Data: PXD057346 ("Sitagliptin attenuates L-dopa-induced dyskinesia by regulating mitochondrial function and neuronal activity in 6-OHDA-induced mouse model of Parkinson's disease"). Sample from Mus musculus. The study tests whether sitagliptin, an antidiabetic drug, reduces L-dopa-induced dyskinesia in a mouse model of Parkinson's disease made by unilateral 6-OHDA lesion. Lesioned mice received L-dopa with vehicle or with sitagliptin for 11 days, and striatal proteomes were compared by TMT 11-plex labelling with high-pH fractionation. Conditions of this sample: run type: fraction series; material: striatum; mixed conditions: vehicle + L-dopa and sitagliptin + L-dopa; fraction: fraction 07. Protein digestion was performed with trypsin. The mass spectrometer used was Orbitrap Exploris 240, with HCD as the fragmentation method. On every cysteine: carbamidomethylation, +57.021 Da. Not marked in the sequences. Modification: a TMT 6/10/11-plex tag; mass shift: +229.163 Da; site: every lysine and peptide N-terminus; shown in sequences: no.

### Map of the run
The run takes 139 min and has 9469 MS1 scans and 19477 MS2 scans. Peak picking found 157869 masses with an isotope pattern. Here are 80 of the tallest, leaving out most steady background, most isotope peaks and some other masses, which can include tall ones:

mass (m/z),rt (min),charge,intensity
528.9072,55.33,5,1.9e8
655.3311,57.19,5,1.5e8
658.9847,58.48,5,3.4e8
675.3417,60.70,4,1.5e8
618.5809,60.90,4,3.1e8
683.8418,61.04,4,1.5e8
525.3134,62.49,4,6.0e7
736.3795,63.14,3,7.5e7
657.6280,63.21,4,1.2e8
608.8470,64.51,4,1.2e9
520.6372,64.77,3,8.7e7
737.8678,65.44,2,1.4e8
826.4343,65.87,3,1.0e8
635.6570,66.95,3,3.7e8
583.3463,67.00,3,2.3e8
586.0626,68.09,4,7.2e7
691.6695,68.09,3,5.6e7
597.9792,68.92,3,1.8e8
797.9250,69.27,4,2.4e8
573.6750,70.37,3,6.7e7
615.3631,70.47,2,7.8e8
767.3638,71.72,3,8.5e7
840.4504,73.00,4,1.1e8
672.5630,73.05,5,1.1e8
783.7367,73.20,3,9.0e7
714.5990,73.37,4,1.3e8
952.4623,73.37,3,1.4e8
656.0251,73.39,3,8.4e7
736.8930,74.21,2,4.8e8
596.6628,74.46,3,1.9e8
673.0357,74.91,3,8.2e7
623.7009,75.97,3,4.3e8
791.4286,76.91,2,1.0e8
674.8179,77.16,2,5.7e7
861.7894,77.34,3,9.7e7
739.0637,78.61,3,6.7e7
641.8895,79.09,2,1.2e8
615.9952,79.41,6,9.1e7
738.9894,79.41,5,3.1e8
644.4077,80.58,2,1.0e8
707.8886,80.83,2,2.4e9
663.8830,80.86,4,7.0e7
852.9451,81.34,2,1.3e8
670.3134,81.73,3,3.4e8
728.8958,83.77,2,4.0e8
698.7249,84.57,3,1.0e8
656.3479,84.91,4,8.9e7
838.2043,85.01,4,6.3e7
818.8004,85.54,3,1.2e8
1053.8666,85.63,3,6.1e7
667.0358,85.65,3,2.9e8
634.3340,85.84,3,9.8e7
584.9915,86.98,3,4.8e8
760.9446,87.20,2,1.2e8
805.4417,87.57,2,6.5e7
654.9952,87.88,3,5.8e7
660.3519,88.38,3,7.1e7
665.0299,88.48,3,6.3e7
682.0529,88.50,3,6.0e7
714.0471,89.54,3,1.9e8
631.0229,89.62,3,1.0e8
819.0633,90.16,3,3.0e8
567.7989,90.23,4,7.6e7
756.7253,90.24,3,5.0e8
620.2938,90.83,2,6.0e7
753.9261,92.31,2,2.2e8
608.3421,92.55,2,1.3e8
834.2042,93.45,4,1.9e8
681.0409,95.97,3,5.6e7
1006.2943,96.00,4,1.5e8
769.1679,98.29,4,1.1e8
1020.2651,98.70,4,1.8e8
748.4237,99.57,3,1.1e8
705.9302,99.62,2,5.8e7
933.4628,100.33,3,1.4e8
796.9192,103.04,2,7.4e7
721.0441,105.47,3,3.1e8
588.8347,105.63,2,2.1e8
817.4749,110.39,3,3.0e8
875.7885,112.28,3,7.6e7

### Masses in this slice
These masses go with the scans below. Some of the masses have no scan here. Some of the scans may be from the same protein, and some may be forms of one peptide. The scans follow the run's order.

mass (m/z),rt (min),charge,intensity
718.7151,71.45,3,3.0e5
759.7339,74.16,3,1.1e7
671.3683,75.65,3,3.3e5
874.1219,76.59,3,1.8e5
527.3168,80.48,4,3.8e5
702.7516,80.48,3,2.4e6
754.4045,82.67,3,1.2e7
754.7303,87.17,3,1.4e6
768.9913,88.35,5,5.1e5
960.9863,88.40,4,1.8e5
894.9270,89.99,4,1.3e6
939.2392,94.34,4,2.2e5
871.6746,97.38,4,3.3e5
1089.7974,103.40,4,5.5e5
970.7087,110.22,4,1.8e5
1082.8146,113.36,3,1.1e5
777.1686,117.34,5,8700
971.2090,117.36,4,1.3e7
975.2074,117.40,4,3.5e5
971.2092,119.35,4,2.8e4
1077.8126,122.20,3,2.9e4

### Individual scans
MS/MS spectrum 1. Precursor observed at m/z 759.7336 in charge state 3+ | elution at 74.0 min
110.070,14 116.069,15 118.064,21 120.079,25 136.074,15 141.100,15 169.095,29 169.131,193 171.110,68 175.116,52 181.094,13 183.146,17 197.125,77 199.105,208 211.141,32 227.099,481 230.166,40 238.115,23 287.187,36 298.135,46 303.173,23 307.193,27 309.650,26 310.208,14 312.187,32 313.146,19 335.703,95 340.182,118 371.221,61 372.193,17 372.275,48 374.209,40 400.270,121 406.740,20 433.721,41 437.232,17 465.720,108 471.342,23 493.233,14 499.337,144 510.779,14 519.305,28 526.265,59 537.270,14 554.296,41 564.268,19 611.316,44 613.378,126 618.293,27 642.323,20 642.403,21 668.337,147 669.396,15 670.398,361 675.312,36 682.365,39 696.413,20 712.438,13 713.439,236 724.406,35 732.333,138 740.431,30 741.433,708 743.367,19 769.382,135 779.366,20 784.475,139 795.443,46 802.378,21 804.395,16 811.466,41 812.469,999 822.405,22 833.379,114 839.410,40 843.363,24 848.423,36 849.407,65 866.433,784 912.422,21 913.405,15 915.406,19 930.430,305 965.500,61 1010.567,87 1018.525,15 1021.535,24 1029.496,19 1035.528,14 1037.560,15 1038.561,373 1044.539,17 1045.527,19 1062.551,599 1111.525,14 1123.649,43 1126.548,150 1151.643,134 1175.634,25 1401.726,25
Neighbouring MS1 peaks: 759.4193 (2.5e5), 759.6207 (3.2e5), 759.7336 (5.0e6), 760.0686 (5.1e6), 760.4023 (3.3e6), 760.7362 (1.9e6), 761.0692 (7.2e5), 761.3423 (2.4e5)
Proposed peptide: GIVNGAAPELPVPTGGPM(+15.99)AGAR (99%)
Annotated peaks: y1 175.116, y3 303.173, y4 374.209, y6 618.293, y6++ 309.650, y7 675.312, y8 732.333, y9 833.379, y10 930.430, y10++ 465.720, y11 1029.496, y12 1126.548, y17++ 804.395, b1 287.187, b2 400.270, b3 499.337, b4 613.378, b5 670.398, b6 741.433, b7 812.469, b9 1038.561, b10 1151.643, y6-CH4SO 554.296, y8-CH4SO 668.337, y9-CH4SO 769.382, y10-CH4SO 866.433, y10-H2O 912.422, y10-NH3 913.405, y10-CH4SO++ 433.721, y11-CH4SO 965.500, y12-CH4SO 1062.551, y13-CH4SO 1175.634, y13-H2O++ 611.316, y15-CH4SO 1401.726, b6-NH3 724.406, b7-NH3 795.443, b9-NH3 1021.535, a2 372.275, a3 471.342, a5 642.403, a6 713.439, a7 784.475, a9 1010.567, a10 1123.649, int. AP-CO 141.100, int. AP 169.095, int. PV-CO 169.131, int. PT-CO 171.110, int. PT-H2O 181.094, int. LP-CO 183.146, int. PV 197.125, int. PT 199.105, int. LP 211.141, int. PE 227.099, int. APE 298.135, int. LPV 310.208, int. PTGG 313.146, int. PEL 340.182, int. PELP 437.232, cleaved tag 230.166

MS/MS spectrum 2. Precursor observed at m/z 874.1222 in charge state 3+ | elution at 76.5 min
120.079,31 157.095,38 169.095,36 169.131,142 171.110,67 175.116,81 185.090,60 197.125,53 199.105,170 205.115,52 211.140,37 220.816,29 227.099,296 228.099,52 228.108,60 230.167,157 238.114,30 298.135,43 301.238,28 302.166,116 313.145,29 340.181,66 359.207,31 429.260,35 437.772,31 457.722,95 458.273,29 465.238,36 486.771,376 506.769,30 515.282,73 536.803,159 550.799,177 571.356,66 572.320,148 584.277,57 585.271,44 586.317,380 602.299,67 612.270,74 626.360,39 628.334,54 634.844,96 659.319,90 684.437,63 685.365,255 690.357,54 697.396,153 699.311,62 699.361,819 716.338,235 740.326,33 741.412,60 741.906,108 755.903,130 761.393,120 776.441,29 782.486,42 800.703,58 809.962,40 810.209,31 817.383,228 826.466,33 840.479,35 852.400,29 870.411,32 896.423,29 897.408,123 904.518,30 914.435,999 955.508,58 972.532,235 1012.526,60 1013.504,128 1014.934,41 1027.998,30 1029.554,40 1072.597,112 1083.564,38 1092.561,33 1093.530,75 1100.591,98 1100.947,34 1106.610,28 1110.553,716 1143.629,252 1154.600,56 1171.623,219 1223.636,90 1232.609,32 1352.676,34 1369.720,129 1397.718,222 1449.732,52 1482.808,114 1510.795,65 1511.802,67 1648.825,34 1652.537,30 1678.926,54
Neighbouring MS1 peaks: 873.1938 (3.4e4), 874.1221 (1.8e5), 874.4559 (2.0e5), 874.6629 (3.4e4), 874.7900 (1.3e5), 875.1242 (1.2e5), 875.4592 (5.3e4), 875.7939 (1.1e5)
Proposed peptide: AMRGIVN(+0.98)GAAPELPVPTGGPMAGAR (99%)
Annotated peaks: y1 175.116, y6 602.299, y7 659.319, y8 716.338, y9 817.383, y10 914.435, y10++ 457.722, y11 1013.504, y12 1110.553, y13 1223.636, y14 1352.676, y15 1449.732, y18 1648.825, b6++ 429.260, b7 972.532, b7++ 486.771, b8 1029.554, b8++ 515.282, b9 1100.591, b9++ 550.799, b10 1171.623, b10++ 586.317, b11++ 634.844, b12 1397.718, b12++ 699.361, b13 1510.795, b13++ 755.903, y6-NH3 585.271, y8-NH3 699.311, y10-H2O 896.423, y10-NH3 897.408, y12-NH3 1093.530, b4-NH3 628.334, b5-NH3 741.412, b6-NH3 840.479, b7-NH3 955.508, b8-NH3 1012.526, b8-NH3++ 506.769, b9-NH3 1083.564, b10-NH3 1154.600, b12-H2O++ 690.357, a9 1072.597, a10 1143.629, a12 1369.720, a13 1482.808, int. AP 169.095, int. PV-CO 169.131, int. GI 171.110, int. PV 197.125, int. PT 199.105, int. LP 211.140, int. PE 227.099, int. APE 298.135, int. PTGG 313.145, int. PEL 340.181, cleaved tag 230.167, b13 iso1 1511.802

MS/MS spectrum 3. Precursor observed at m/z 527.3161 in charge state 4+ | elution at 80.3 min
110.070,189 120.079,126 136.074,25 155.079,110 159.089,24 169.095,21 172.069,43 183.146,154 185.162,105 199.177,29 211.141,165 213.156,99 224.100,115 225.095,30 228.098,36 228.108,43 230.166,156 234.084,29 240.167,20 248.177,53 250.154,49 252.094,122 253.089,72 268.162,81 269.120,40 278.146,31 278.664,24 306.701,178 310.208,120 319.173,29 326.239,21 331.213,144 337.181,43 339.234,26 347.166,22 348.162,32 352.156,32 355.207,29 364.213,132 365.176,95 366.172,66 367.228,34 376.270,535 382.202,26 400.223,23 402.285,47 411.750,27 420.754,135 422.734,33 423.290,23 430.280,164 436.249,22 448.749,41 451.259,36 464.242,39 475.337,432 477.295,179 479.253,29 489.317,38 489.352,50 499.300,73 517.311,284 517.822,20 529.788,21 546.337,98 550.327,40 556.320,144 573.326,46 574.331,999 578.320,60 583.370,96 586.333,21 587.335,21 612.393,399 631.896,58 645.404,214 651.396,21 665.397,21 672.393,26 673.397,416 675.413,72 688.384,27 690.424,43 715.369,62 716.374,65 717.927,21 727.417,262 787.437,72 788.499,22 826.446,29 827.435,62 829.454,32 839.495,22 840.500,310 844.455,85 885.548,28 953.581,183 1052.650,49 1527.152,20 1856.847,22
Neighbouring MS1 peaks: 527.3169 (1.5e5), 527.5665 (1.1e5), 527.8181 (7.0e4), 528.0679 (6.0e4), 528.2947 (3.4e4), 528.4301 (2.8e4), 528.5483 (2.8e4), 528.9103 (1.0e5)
Proposed peptide: TVSGVNGPLVILDHVK (99%)
Annotated peaks: y1 376.270, y2 475.337, y3 612.393, y3++ 306.701, y4 727.417, y4++ 364.213, y5 840.500, y5++ 420.754, y6 953.581, y6++ 477.295, y7 1052.650, y8++ 583.370, y9++ 631.896, b1 331.213, b2 430.280, b3 517.311, b4 574.331, b5 673.397, b6 787.437, b7 844.455, y4-H2O++ 355.207, y5-H2O++ 411.750, y7-H2O++ 517.822, y10-H2O++ 651.396, b3-H2O 499.300, b4-H2O 556.320, b7-H2O 826.446, b7-NH3 827.435, a2 402.285, a3 489.317, a4 546.337, a5 645.404, int. GP 155.079, int. NG 172.069, int. PL-CO 183.146, int. LV-CO 185.162, int. PL 211.141, int. LV 213.156, int. DH-CO 225.095, int. DH 253.089, int. GPL 268.162, int. NGP 269.120, int. PLV 310.208, int. LVI 326.239, int. DHV 352.156, int. LDH 366.172, int. GPLV 367.228, int. NGPL 382.202, int. PLVI 423.290, int. ILDH 479.253, Imm-H 110.070, cleaved tag 230.166

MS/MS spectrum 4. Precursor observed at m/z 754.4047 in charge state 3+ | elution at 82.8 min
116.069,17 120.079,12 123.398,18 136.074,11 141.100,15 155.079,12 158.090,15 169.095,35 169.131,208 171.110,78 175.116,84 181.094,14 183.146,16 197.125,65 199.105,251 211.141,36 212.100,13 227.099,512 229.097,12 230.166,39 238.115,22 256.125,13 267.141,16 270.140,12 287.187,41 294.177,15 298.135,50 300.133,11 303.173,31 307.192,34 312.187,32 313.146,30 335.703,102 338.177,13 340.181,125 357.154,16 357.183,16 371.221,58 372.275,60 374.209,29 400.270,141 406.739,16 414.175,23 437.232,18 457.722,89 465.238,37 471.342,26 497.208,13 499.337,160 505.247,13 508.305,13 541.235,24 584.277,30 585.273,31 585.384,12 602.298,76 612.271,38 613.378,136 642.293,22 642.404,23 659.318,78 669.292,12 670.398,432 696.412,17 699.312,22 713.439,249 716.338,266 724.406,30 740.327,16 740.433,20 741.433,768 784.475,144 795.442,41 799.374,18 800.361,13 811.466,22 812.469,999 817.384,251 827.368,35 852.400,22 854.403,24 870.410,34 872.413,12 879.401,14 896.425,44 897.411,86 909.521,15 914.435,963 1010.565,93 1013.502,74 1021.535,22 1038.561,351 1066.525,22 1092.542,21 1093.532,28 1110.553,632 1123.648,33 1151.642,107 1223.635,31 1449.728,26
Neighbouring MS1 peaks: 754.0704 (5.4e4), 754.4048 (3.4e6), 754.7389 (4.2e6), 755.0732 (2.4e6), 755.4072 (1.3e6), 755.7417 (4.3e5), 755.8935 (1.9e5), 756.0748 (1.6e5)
Relative to scan 1, this peptide measures about 15.99 Da lighter. Shared peaks include scan 1's b5, b6, b7, b9, b10, y1, y3 and y4. Moved by the same mass: that scan's y6 to 602.298, y7 to 659.318, y8 to 716.338, y9 to 817.384, y10 to 914.435.
Proposed peptide: GIVNGAAPELPVPTGGPMAGAR (99%)
Annotated peaks: y1 175.116, y3 303.173, y4 374.209, y5 505.247, y6 602.298, y7 659.318, y8 716.338, y9 817.384, y10 914.435, y10++ 457.722, y11 1013.502, y12 1110.553, y13 1223.635, y15 1449.728, b1 287.187, b2 400.270, b3 499.337, b4 613.378, b5 670.398, b6 741.433, b7 812.469, b8 909.521, b9 1038.561, b10 1151.642, y1-NH3 158.090, y4-NH3 357.183, y6-NH3 585.273, y7-NH3 642.293, y8-NH3 699.312, y9-H2O 799.374, y9-NH3 800.361, y10-H2O 896.425, y10-NH3 897.411, y12-H2O 1092.542, y12-NH3 1093.532, b6-NH3 724.406, b7-NH3 795.442, b9-NH3 1021.535, a2 372.275, a3 471.342, a4 585.384, a5 642.404, a6 713.439, a7 784.475, a9 1010.565, a10 1123.648, int. AP-CO 141.100, int. GP 155.079, int. AP 169.095, int. PV-CO 169.131, int. PT-CO 171.110, int. PT-H2O 181.094, int. LP-CO 183.146, int. PV 197.125, int. PT 199.105, int. LP 211.141, int. GGP 212.100, int. PE 227.099, int. PM 229.097, int. PTG-H2O 238.115, int. PTG 256.125, int. PVP 294.177, int. APE 298.135, int. PMA 300.133, int. PTGG 313.146, int. PEL 340.181, int. GPMA 357.154, int. PELP 437.232, int. PTGGPM 541.235, cleaved tag 230.166

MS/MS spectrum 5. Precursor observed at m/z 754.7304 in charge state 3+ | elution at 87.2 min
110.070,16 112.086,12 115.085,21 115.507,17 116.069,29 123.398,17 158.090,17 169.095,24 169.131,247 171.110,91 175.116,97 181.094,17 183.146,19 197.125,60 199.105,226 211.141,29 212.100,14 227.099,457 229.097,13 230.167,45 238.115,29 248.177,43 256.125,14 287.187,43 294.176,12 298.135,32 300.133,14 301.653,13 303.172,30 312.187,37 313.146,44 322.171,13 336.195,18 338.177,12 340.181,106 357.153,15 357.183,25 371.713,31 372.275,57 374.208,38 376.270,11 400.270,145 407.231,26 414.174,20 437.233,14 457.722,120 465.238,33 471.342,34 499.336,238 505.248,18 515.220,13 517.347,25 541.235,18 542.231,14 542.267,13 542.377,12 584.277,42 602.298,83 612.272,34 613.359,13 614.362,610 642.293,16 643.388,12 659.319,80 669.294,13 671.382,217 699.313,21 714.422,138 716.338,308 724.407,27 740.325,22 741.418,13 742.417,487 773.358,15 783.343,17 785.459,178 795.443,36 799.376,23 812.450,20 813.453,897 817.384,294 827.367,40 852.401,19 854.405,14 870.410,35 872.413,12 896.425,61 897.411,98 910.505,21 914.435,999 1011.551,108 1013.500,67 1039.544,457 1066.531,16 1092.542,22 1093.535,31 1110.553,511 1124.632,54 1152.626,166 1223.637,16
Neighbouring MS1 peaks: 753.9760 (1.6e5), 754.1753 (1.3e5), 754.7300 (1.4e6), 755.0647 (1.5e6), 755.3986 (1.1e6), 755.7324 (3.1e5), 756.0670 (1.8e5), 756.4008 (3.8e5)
Compared with scan 4, the neutral mass is about 0.98 Da heavier. The peaks in common include that scan's y7, y8, y9, y10, y10++, y11, y12 and y13. Moved by the same mass: scan 4's b4 to 614.362, b5 to 671.382, b6 to 742.417, b7 to 813.453, b8 to 910.505.
Proposed peptide: GIVN(+0.98)GAAPELPVPTGGPMAGAR (99%)
Annotated peaks: y1 175.116, y3 303.172, y4 374.208, y5 505.248, y6 602.298, y6++ 301.653, y7 659.319, y8 716.338, y9 817.384, y10 914.435, y10++ 457.722, y11 1013.500, y12 1110.553, y13 1223.637, b1 287.187, b2 400.270, b3 499.336, b4 614.362, b5 671.382, b6 742.417, b7 813.453, b8 910.505, b9 1039.544, b10 1152.626, y1-NH3 158.090, y4-NH3 357.183, y7-NH3 642.293, y8-NH3 699.313, y9-H2O 799.376, y10-H2O 896.425, y10-NH3 897.411, y12-H2O 1092.542, y12-NH3 1093.535, b6-H2O 724.407, b7-H2O 795.443, a2 372.275, a3 471.342, a5 643.388, a6 714.422, a7 785.459, a9 1011.551, a10 1124.632, int. AP 169.095, int. PV-CO 169.131, int. PT-CO 171.110, int. PT-H2O 181.094, int. LP-CO 183.146, int. PV 197.125, int. PT 199.105, int. LP 211.141, int. GGP 212.100, int. PE 227.099, int. PM 229.097, int. PTG-H2O 238.115, int. PTG 256.125, int. PVP 294.176, int. APE 298.135, int. PMA 300.133, int. PTGG 313.146, int. PEL-H2O 322.171, int. PEL 340.181, int. GPMA 357.153, int. PELP 437.233, int. PTGGPM 541.235, Imm-R-NH3 112.086, cleaved tag 230.167

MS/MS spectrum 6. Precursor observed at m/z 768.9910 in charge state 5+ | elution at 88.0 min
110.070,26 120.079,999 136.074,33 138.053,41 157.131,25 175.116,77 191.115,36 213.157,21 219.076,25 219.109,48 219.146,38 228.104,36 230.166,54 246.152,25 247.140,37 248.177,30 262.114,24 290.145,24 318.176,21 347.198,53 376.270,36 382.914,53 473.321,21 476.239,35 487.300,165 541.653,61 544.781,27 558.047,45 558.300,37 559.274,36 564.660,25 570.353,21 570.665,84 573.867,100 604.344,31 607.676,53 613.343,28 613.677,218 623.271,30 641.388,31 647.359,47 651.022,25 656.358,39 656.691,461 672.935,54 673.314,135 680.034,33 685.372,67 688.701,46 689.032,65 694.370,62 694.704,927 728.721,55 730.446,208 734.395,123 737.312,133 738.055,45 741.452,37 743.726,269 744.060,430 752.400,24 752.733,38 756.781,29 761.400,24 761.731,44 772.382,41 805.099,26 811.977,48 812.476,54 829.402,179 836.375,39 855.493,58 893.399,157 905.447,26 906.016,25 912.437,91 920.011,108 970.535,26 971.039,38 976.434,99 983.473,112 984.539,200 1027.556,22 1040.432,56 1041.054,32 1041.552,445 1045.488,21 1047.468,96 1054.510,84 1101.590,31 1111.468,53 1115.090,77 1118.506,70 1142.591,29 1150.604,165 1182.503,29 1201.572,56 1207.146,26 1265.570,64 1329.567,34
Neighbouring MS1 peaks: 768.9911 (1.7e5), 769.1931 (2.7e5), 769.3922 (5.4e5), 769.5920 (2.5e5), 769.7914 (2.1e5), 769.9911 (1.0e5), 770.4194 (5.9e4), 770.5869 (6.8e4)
Proposed peptide: KSKDVVDYSEENFAIVFAAM(+15.99)GVNM(+15.99)ETAR (99%)
Annotated peaks: y1 175.116, y2 246.152, y3 347.198, y4 476.239, y5 623.271, y6 737.312, y7 836.375, y8 893.399, y9 1040.432, y10 1111.468, y11 1182.503, y12 1329.567, b4++ 573.867, b4+++ 382.914, b6++ 672.935, b7++ 730.446, b7+++ 487.300, b8++ 811.977, b8+++ 541.653, b9++ 855.493, b9+++ 570.665, b10++ 920.011, b10+++ 613.677, b11++ 984.539, b11+++ 656.691, b12++ 1041.552, b12+++ 694.704, b13++ 1115.090, b13+++ 743.726, b14++ 1150.604, b15++ 1207.146, b15+++ 805.099, y5-CH4SO 559.274, y6-CH4SO 673.314, y7-CH4SO 772.382, y8-CH4SO 829.402, y9-CH4SO 976.434, y10-CH4SO 1047.468, y11-CH4SO 1118.506, y12-CH4SO 1265.570, int. FA-CO 191.115, int. IV 213.157, int. AM(+15.99) 219.076, int. FA 219.109, int. VF-CO 219.146, int. VF 247.140, int. NF 262.114, int. FAA 290.145, int. VFA 318.176, Imm-F 120.079, Imm-Y 136.074, cleaved tag 230.166, b13+++ iso1 744.060, b8++ iso1 812.476

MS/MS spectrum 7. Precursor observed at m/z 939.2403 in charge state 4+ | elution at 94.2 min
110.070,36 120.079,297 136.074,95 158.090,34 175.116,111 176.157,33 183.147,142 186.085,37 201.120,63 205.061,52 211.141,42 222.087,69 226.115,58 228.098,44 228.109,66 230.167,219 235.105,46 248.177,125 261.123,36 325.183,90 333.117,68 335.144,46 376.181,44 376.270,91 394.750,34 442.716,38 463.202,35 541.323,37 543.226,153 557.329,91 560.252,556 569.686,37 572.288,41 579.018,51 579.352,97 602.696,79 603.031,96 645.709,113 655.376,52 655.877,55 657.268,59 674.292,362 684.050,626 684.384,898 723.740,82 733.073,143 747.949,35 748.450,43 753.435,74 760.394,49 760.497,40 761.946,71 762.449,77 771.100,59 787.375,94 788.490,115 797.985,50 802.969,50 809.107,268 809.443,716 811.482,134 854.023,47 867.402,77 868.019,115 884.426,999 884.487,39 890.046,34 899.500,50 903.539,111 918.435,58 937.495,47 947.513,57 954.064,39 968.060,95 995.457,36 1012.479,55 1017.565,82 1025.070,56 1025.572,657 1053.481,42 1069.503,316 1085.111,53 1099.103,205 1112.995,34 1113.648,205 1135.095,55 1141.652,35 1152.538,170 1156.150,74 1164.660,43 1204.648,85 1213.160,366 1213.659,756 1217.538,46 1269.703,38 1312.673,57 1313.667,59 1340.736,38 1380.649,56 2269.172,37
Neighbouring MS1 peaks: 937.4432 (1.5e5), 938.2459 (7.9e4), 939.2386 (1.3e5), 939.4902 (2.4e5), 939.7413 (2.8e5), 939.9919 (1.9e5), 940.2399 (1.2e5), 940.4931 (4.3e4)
Proposed peptide: GSGKPIDRGPVVLAEDFLDIM(+15.99)GQPINPQCR (99%)
Annotated peaks: y1 175.116, y2 335.144, y3 463.202, y4 560.252, y5 674.292, y6 787.375, y7 884.426, y7++ 442.716, y8 1012.479, y9 1069.503, b4 788.490, b4++ 394.750, b7 1113.648, b7++ 557.329, b11++ 761.946, b12++ 811.482, b12+++ 541.323, b13++ 868.019, b13+++ 579.018, b14++ 903.539, b14+++ 602.696, b15++ 968.060, b15+++ 645.709, b16++ 1025.572, b16+++ 684.050, b17++ 1099.103, b17+++ 733.073, b19++ 1213.160, b19+++ 809.107, b20++ 1269.703, y1-NH3 158.090, y4-NH3 543.226, y5-NH3 657.268, y7-NH3 867.402, y8-NH3 995.457, y10-CH4SO 1152.538, y12-CH4SO 1380.649, b9-NH3++ 655.376, b11-NH3++ 753.435, b12-NH3++ 802.969, b19-NH3++ 1204.648, a4 760.497, int. PI-CO 183.147, int. GQ 186.085, int. M(+15.99)G 205.061, int. PI 211.141, int. QP 226.115, int. IM(+15.99) 261.123, int. PIN 325.183, int. M(+15.99)GQ 333.117, int. DFL 376.181, Imm-F 120.079, cleaved tag 230.167, b13+++ iso1 579.352, b14+++ iso1 603.031, b9-NH3++ iso1 655.877, b16+++ iso1 684.384, b11++ iso1 762.449, b19+++ iso1 809.443, b19++ iso1 1213.659

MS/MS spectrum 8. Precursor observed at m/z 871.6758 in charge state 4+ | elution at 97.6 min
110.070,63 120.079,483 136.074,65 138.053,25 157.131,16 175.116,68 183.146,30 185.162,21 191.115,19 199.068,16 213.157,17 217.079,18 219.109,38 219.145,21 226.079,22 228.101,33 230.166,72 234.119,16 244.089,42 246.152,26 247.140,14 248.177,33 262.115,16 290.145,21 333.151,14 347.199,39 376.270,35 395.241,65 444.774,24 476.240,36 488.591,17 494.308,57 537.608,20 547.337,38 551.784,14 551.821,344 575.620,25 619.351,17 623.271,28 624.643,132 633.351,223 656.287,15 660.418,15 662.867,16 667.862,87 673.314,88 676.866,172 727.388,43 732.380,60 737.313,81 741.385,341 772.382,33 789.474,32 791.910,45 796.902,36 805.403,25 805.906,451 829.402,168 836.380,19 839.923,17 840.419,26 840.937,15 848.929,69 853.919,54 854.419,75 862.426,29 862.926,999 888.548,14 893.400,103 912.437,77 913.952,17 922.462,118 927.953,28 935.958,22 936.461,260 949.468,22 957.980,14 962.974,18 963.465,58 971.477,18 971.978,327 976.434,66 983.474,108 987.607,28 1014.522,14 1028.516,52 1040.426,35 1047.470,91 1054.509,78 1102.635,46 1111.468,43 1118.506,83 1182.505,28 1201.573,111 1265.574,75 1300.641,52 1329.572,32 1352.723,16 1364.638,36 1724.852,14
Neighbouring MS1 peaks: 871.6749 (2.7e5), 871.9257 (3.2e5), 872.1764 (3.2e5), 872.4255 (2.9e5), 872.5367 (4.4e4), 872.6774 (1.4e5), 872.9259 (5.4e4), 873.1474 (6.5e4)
Against scan 6, the neutral mass is about 357.24 Da lighter. The peaks in common include that scan's y5, y6, y7, y8, y9, y10, y11 and y12. Shifted by that mass, divided by the ion's charge: scan 6's b4++ to 395.241 (b3++ here), b6++ to 494.308 (b5++ here), b7++ to 551.821 (b6++ here), b8++ to 633.351 (b7++ here), b9++ to 676.866 (b8++ here).
Proposed peptide: SKDVVDYSEENFAIVFAAM(+15.99)GVNM(+15.99)ETAR (99%)
Annotated peaks: y1 175.116, y2 246.152, y3 347.199, y4 476.240, y5 623.271, y6 737.313, y7 836.380, y8 893.400, y9 1040.426, y10 1111.468, y11 1182.505, y12 1329.572, b3 789.474, b3++ 395.241, b4 888.548, b4++ 444.774, b5 987.607, b5++ 494.308, b6 1102.635, b6++ 551.821, b7++ 633.351, b8 1352.723, b8++ 676.866, b9++ 741.385, b10++ 805.906, b11 1724.852, b11++ 862.926, b12++ 936.461, b13++ 971.978, b14++ 1028.516, y6-CH4SO 673.314, y7-CH4SO 772.382, y8-CH4SO 829.402, y9-CH4SO 976.434, y10-CH4SO 1047.470, y11-CH4SO 1118.506, y12-CH4SO 1265.574, y12-H2O++ 656.287, y13-CH4SO 1364.638, b8-H2O++ 667.862, b9-H2O++ 732.380, b10-H2O++ 796.902, b11-H2O++ 853.919, b11-NH3++ 854.419, b12-NH3++ 927.953, b13-H2O++ 962.974, b13-NH3++ 963.465, int. IV-CO 185.162, int. FA-CO 191.115, int. SE-H2O 199.068, int. IV 213.157, int. SE 217.079, int. FA 219.109, int. VF-CO 219.145, int. EN-H2O 226.079, int. NF-CO 234.119, int. EN 244.089, int. VF 247.140, int. NF 262.115, int. FAA 290.145, int. NFA 333.151, Imm-F 120.079, Imm-Y 136.074, cleaved tag 230.166

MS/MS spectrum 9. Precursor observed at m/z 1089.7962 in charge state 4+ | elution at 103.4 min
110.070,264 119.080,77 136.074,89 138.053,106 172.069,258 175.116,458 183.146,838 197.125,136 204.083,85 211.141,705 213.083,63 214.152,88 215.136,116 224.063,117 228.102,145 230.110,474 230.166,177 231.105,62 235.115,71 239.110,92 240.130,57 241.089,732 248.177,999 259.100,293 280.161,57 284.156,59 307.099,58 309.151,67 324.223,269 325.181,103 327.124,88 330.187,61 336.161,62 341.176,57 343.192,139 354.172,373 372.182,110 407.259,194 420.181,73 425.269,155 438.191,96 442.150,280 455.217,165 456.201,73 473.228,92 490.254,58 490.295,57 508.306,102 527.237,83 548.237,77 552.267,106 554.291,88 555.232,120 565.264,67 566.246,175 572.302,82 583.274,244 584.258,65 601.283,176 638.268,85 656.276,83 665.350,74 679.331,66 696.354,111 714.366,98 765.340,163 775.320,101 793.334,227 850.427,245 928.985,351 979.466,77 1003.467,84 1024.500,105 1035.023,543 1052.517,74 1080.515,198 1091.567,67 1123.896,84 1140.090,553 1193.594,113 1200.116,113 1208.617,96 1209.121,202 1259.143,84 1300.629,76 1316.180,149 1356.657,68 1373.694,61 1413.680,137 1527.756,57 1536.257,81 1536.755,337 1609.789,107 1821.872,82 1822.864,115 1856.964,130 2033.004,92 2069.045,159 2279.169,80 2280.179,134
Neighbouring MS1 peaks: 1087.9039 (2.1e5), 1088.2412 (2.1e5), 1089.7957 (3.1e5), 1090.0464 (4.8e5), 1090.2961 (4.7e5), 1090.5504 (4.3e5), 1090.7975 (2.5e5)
Proposed peptide: NGSITQIPILTM(+15.99)PNDDITHPIPDLTGYITEGQIYVDR (90%)
Annotated peaks: y1 175.116, y4 552.267, y5 665.350, y7 850.427, y8 979.466, y9 1080.515, y10 1193.594, y11 1356.657, y12 1413.680, b17 2069.045, b21++ 1259.143, y3-NH3 372.182, y14-H2O 1609.789, y16-H2O 1821.872, y16-NH3 1822.864, y18-NH3 2033.004, Imm-H 110.070, Imm-Y 136.074, cleaved tag 230.166

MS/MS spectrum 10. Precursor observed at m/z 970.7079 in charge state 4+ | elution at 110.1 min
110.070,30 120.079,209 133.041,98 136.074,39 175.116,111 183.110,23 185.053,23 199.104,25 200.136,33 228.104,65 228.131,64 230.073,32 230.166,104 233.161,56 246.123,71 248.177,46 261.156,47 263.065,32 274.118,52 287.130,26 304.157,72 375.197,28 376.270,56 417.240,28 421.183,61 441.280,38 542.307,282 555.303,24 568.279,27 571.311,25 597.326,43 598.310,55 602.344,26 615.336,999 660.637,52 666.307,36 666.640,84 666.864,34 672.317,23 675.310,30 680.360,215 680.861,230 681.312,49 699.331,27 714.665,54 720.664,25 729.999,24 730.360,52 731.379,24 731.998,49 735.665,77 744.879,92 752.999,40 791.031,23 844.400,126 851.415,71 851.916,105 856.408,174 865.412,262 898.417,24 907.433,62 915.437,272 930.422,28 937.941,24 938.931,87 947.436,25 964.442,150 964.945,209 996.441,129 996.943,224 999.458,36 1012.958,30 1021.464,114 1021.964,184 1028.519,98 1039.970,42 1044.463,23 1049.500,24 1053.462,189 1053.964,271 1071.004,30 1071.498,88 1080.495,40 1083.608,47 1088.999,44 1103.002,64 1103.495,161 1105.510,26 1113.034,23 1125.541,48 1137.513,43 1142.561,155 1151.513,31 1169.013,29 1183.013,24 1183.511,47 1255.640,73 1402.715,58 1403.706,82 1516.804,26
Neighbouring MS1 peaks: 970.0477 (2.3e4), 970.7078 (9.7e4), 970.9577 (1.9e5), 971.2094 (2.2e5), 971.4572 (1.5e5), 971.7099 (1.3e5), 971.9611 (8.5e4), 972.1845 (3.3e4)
Proposed peptide: FFKSDFEEN(-17.03)GSM(+15.99)DNVCLFLNLANDPTIER (70%)
Annotated peaks: y1 175.116, y2 304.157, y3 417.240, y5 615.336, y6 730.360, y7 844.400, y8 915.437, y9 1028.519, y10 1142.561, y11 1255.640, y12 1402.715, b3++ 441.280, b5 1083.608, b5++ 542.307, b7++ 680.360, b8++ 744.879, b11++ 865.412, b12++ 938.931, b13++ 996.441, b14++ 1053.462, b15++ 1103.002, b16++ 1183.013, y2-NH3 287.130, y5-H2O 597.326, y5-NH3 598.310, y8-NH3 898.417, y10-NH3 1125.541, b11-H2O++ 856.408, b12-NH3++ 930.422, b14-H2O++ 1044.463, int. PT 199.104, int. LN-CO 200.136, int. LN 228.131, int. DN 230.073, int. LF-CO 233.161, int. CL-CO 246.123, int. LF 261.156, int. M(+15.99)D 263.065, int. CL 274.118, int. FLN 375.197, int. CLF 421.183, Imm-F 120.079, Imm-C(cam) 133.041, cleaved tag 230.166, b7++ iso1 680.861, b13++ iso1 996.943, b14++ iso1 1053.964, b15++ iso1 1103.495, b16++ iso1 1183.511, y12 iso1 1403.706

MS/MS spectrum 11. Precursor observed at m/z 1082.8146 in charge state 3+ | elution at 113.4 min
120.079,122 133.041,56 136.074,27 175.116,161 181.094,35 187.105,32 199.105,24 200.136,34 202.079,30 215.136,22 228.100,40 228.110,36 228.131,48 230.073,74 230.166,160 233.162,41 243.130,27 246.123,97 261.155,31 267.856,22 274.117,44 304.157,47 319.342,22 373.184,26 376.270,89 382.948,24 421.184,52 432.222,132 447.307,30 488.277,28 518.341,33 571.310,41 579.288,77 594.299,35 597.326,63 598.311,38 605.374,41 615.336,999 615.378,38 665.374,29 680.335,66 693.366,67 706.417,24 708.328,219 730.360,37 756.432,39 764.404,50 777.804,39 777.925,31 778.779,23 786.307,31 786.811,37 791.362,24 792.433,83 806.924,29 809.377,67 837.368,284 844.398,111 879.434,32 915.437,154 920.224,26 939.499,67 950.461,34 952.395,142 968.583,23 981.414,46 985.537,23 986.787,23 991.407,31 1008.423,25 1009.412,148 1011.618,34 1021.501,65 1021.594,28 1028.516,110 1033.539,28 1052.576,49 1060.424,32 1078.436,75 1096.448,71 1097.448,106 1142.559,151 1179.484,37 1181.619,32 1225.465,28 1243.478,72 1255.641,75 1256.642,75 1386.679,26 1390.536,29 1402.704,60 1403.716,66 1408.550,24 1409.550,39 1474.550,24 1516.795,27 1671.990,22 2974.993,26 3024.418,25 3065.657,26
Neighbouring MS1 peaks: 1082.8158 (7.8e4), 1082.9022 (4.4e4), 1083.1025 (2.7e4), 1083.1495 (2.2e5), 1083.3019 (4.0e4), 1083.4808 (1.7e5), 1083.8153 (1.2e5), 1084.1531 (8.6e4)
Proposed peptide: SDFEEN(+0.98)GSM(+15.99)DNVCLFLNLANDPTIER (99%)
Annotated peaks: y1 175.116, y2 304.157, y5 615.336, y6 730.360, y7 844.398, y8 915.437, y9 1028.516, y10 1142.559, y11 1255.641, y12 1402.704, b2 432.222, b3 579.288, b4 708.328, b5 837.368, b6 952.395, b7 1009.412, b8 1096.448, b9 1243.478, y5-H2O 597.326, y5-NH3 598.311, y15-NH3++ 879.434, b7-H2O 991.407, b8-H2O 1078.436, b9-CH4SO 1179.484, b9-H2O 1225.465, b11-CH4SO 1408.550, a4 680.335, a5 809.377, a7 981.414, int. PT-H2O 181.094, int. PT 199.105, int. LN-CO 200.136, int. DN-CO 202.079, int. TI 215.136, int. LN 228.131, int. DN 230.073, int. LF-CO 233.162, int. IE 243.130, int. CL-CO 246.123, int. LF 261.155, int. CL 274.117, int. VCL 373.184, int. CLF 421.184, int. LFLN 488.277, Imm-F 120.079, Imm-C(cam) 133.041, cleaved tag 230.166, y11 iso1 1256.642, y12 iso1 1403.716, b11-CH4SO iso1 1409.550

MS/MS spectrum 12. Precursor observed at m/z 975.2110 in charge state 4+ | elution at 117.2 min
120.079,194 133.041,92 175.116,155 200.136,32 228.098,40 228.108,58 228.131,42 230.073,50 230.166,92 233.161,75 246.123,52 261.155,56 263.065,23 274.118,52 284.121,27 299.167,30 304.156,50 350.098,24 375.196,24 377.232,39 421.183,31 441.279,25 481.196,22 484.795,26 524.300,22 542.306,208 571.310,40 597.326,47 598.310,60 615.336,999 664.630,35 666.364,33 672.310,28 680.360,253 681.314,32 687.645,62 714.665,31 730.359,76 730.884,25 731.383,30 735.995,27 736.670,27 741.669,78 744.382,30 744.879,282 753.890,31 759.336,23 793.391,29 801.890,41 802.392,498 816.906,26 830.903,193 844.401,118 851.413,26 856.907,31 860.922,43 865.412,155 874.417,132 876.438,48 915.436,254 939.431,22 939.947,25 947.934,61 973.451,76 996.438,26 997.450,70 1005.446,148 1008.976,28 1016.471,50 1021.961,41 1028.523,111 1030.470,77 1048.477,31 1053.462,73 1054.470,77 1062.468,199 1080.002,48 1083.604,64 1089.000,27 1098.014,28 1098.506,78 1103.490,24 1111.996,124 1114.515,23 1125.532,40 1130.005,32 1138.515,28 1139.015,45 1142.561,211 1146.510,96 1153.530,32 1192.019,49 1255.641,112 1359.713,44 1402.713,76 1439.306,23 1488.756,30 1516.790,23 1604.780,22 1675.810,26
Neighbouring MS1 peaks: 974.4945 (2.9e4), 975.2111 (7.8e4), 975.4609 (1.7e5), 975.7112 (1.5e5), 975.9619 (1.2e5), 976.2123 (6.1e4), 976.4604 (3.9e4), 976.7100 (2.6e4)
Relative to scan 11, the neutral mass is about 651.39 Da heavier. Recurring here: that scan's y5, y6, y7, y8, y9, y10, y11 and y12. Shifted by that mass: scan 11's b2 to 1083.604 (b5 here), b4 to 1359.713 (b7 here), b5 to 1488.756 (b8 here).
Proposed peptide: FFKSDFEEN(+0.98)GSM(+15.99)DNVCLFLNLANDPTIER (98%)
Annotated peaks: y1 175.116, y2 304.156, y5 615.336, y6 730.359, y7 844.401, y8 915.436, y9 1028.523, y10 1142.561, y11 1255.641, y12 1402.713, y14 1675.810, b1 377.232, b2 524.300, b3++ 441.279, b4++ 484.795, b5 1083.604, b5++ 542.306, b7 1359.713, b7++ 680.360, b8 1488.756, b8++ 744.879, b9++ 802.392, b10++ 830.903, b11++ 874.417, b12++ 947.934, b13++ 1005.446, b14++ 1062.468, b15++ 1111.996, b16++ 1192.019, y5-H2O 597.326, y5-NH3 598.310, y5-H2O++ 299.167, y20-H2O++ 1139.015, b9-H2O++ 793.391, b11-H2O++ 865.412, b13-H2O++ 996.438, b14-H2O++ 1053.462, b15-NH3++ 1103.490, int. LN-CO 200.136, int. LN 228.131, int. DN 230.073, int. LF-CO 233.161, int. CL-CO 246.123, int. LF 261.155, int. M(+15.99)D 263.065, int. CL 274.118, int. SM(+15.99)D 350.098, int. FLN 375.196, int. CLF 421.183, Imm-F 120.079, Imm-C(cam) 133.041, cleaved tag 230.166

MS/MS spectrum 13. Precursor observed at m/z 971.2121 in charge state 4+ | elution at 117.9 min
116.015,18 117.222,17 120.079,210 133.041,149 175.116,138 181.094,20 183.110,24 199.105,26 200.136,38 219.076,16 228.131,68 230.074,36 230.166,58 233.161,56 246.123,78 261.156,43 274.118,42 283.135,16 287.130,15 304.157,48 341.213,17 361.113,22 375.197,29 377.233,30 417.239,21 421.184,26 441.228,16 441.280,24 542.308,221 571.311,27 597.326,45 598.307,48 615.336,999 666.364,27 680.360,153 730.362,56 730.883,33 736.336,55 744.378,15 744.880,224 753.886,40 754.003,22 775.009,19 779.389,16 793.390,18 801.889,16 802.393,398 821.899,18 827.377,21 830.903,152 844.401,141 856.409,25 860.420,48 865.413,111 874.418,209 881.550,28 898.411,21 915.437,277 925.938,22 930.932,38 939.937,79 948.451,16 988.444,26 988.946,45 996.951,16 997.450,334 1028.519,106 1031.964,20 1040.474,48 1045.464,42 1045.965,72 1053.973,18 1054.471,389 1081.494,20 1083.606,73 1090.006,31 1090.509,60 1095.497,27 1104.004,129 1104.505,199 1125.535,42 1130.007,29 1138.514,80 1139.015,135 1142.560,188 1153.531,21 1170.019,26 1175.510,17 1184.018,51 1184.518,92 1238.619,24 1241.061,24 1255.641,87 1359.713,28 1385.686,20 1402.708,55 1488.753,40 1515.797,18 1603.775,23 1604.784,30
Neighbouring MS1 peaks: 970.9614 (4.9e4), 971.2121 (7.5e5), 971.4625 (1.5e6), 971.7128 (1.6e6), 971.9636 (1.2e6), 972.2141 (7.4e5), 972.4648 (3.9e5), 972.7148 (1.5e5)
Relative to scan 12, this peptide measures about 16.00 Da lighter. The peaks in common include scan 12's y5, y6, y7, y8, y9, y10, y11 and y12. Moved by the same mass, divided by the ion's charge: that scan's b12++ to 939.937, b13++ to 997.450, b14++ to 1054.471, b15++ to 1104.004, b16++ to 1184.018.
Proposed peptide: FFKSDFEEN(+0.98)GSMDNVCLFLNLANDPTIER (99%)
Annotated peaks: y1 175.116, y2 304.157, y3 417.239, y5 615.336, y6 730.362, y7 844.401, y8 915.437, y9 1028.519, y10 1142.560, y11 1255.641, y12 1402.708, y13 1515.797, b1 377.233, b3 881.550, b3++ 441.280, b5 1083.606, b5++ 542.308, b7 1359.713, b7++ 680.360, b8 1488.753, b8++ 744.880, b9 1603.775, b9++ 802.393, b10++ 830.903, b11++ 874.418, b12++ 939.937, b13++ 997.450, b14++ 1054.471, b15++ 1104.004, b16++ 1184.018, y2-NH3 287.130, y5-H2O 597.326, y5-NH3 598.307, y7-NH3 827.377, y8-NH3 898.411, y10-NH3 1125.535, y11-NH3 1238.619, y12-NH3 1385.686, b9-H2O++ 793.390, b10-H2O++ 821.899, b11-H2O++ 865.413, b12-H2O++ 930.932, b13-H2O++ 988.444, b14-H2O++ 1045.464, b14-NH3++ 1045.965, b15-NH3++ 1095.497, b16-NH3++ 1175.510, int. PT-H2O 181.094, int. PT 199.105, int. LN-CO 200.136, int. SM 219.076, int. LN 228.131, int. DN 230.074, int. LF-CO 233.161, int. CL-CO 246.123, int. LF 261.156, int. CL 274.118, int. LNL 341.213, int. MDN 361.113, int. FLN 375.197, int. CLF 421.184, int. PTIE 441.228, Imm-F 120.079, Imm-C(cam) 133.041, cleaved tag 230.166, b13-H2O++ iso1 988.946, b15++ iso1 1104.505, b16++ iso1 1184.518, b9 iso1 1604.784

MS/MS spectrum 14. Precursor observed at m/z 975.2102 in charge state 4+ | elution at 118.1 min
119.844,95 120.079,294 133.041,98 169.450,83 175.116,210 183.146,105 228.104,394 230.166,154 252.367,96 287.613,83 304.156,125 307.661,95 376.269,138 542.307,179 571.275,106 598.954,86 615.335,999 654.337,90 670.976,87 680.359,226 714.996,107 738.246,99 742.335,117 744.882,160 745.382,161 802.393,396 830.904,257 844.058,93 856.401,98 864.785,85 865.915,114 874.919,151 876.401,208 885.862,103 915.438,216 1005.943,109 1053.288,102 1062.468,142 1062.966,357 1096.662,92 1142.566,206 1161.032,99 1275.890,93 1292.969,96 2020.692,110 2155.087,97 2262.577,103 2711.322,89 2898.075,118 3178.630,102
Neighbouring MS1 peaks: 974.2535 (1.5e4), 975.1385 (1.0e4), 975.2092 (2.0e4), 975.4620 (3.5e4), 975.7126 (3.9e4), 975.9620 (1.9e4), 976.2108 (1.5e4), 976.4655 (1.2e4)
Same precursor as scan 12. Recurring here: that scan's b9++, b10++, b14++, y1, y2, y5, y8 and y10.
Proposed peptide: FFKSDFEEN(+0.98)GSM(+15.99)DNVCLFLNLANDPTIER (90%)
Annotated peaks: y1 175.116, y2 304.156, y5 615.335, y8 915.438, y10 1142.566, b5++ 542.307, b7++ 680.359, b8++ 744.882, b9++ 802.393, b10++ 830.904, b14++ 1062.468, Imm-F 120.079, Imm-C(cam) 133.041, cleaved tag 230.166, b8++ iso1 745.382, b14++ iso1 1062.966

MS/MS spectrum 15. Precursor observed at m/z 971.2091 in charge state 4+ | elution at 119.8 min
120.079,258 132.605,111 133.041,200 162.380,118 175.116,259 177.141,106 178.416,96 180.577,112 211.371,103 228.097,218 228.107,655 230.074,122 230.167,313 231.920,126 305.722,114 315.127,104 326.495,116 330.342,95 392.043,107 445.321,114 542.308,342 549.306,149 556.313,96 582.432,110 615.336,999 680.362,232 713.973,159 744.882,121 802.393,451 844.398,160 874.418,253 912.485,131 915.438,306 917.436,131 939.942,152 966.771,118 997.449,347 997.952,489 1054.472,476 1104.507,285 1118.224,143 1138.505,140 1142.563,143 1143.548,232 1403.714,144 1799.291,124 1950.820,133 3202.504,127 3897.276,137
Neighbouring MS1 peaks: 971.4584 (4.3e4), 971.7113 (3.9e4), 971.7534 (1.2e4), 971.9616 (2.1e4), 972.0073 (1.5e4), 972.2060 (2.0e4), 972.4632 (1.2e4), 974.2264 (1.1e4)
The same precursor as scan 13, but 2 min later. Shared peaks include that scan's b12++, b13++, b14++, y1, y5, y7, y8 and y10.
Proposed peptide: FFKSDFEEN(+0.98)GSMDNVCLFLNLANDPTIER (90%)
Annotated peaks: y1 175.116, y5 615.336, y7 844.398, y8 915.438, y10 1142.563, b5++ 542.308, b7++ 680.362, b8++ 744.882, b9++ 802.393, b11++ 874.418, b12++ 939.942, b13++ 997.449, b14++ 1054.472, int. DN 230.074, Imm-F 120.079, Imm-C(cam) 133.041, cleaved tag 230.167, b13++ iso1 997.952

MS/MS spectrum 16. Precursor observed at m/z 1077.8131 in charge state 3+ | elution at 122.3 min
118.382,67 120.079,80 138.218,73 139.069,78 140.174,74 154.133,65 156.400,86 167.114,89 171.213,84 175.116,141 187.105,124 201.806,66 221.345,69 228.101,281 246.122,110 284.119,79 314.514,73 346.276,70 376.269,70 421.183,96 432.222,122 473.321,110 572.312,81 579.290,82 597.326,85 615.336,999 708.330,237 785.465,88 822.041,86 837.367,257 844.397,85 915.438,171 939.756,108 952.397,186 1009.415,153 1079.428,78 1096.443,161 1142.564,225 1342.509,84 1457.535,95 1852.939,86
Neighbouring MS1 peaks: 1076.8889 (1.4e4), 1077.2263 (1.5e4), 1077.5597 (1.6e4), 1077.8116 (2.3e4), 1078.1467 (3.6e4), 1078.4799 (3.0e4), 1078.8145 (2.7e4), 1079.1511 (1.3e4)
Compared with scan 11, this peptide measures about 15.00 Da lighter. The peaks in common include that scan's b6, b7, b8, y1, y5, y7, y8 and y10.
Proposed peptide: SDFEEN(+0.98)GSMDN(+0.98)VCLFLNLANDPTIER (98%)
Annotated peaks: y1 175.116, y5 615.336, y7 844.397, y8 915.438, y10 1142.564, b2 432.222, b3 579.290, b4 708.330, b5 837.367, b6 952.397, b7 1009.415, b8 1096.443, b10 1342.509, b11 1457.535, y5-H2O 597.326, b8-NH3 1079.428, int. CLF 421.183, Imm-F 120.079

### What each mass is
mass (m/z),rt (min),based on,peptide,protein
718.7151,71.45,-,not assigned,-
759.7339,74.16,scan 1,GIVNGAAPELPVPTGGPM(+15.99)AGAR,Atp6v1b2
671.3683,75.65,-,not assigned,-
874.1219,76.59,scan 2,AMRGIVN(+0.98)GAAPELPVPTGGPMAGAR,Atp6v1b2
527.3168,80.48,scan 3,TVSGVNGPLVILDHVK,Atp6v1b2
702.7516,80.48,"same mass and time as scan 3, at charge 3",TVSGVNGPLVILDHVK,Atp6v1b2
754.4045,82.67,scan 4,GIVNGAAPELPVPTGGPMAGAR,Atp6v1b2
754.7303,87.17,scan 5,GIVN(+0.98)GAAPELPVPTGGPMAGAR,Atp6v1b2
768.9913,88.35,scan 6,KSKDVVDYSEENFAIVFAAM(+15.99)GVNM(+15.99)ETAR,Atp6v1b2
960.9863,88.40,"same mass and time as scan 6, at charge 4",KSKDVVDYSEENFAIVFAAM(+15.99)GVNM(+15.99)ETAR,Atp6v1b2
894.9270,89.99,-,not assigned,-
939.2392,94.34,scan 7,GSGKPIDRGPVVLAEDFLDIM(+15.99)GQPINPQCR,Atp6v1b2
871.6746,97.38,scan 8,SKDVVDYSEENFAIVFAAM(+15.99)GVNM(+15.99)ETAR,Atp6v1b2
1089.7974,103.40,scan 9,NGSITQIPILTM(+15.99)PNDDITHPIPDLTGYITEGQIYVDR,Atp6v1b2
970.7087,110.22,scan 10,FFKSDFEEN(-17.03)GSM(+15.99)DNVCLFLNLANDPTIER (uncertain),"Atp6v1b2, if the peptide is right"
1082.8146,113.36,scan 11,SDFEEN(+0.98)GSM(+15.99)DNVCLFLNLANDPTIER,Atp6v1b2
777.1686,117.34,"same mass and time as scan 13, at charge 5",FFKSDFEEN(+0.98)GSMDNVCLFLNLANDPTIER,Atp6v1b2
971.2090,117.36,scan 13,FFKSDFEEN(+0.98)GSMDNVCLFLNLANDPTIER,Atp6v1b2
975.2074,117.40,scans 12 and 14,FFKSDFEEN(+0.98)GSM(+15.99)DNVCLFLNLANDPTIER,Atp6v1b2
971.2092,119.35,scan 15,FFKSDFEEN(+0.98)GSMDNVCLFLNLANDPTIER,Atp6v1b2
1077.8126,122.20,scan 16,SDFEEN(+0.98)GSMDN(+0.98)VCLFLNLANDPTIER,Atp6v1b2

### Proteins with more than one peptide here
- Scans 1, 2, 3, 4, 5, 6, 7, 8, 9, 11, 12, 13, 14, 15 and 16: 9 peptides of V-type proton ATPase subunit B, brain isoform (Atp6v1b2, P62814). These scans cover residues 5-29, 49-64, 134-163, 215-271 and 345-381 of its 511 residues. Scan 10 may belong here too.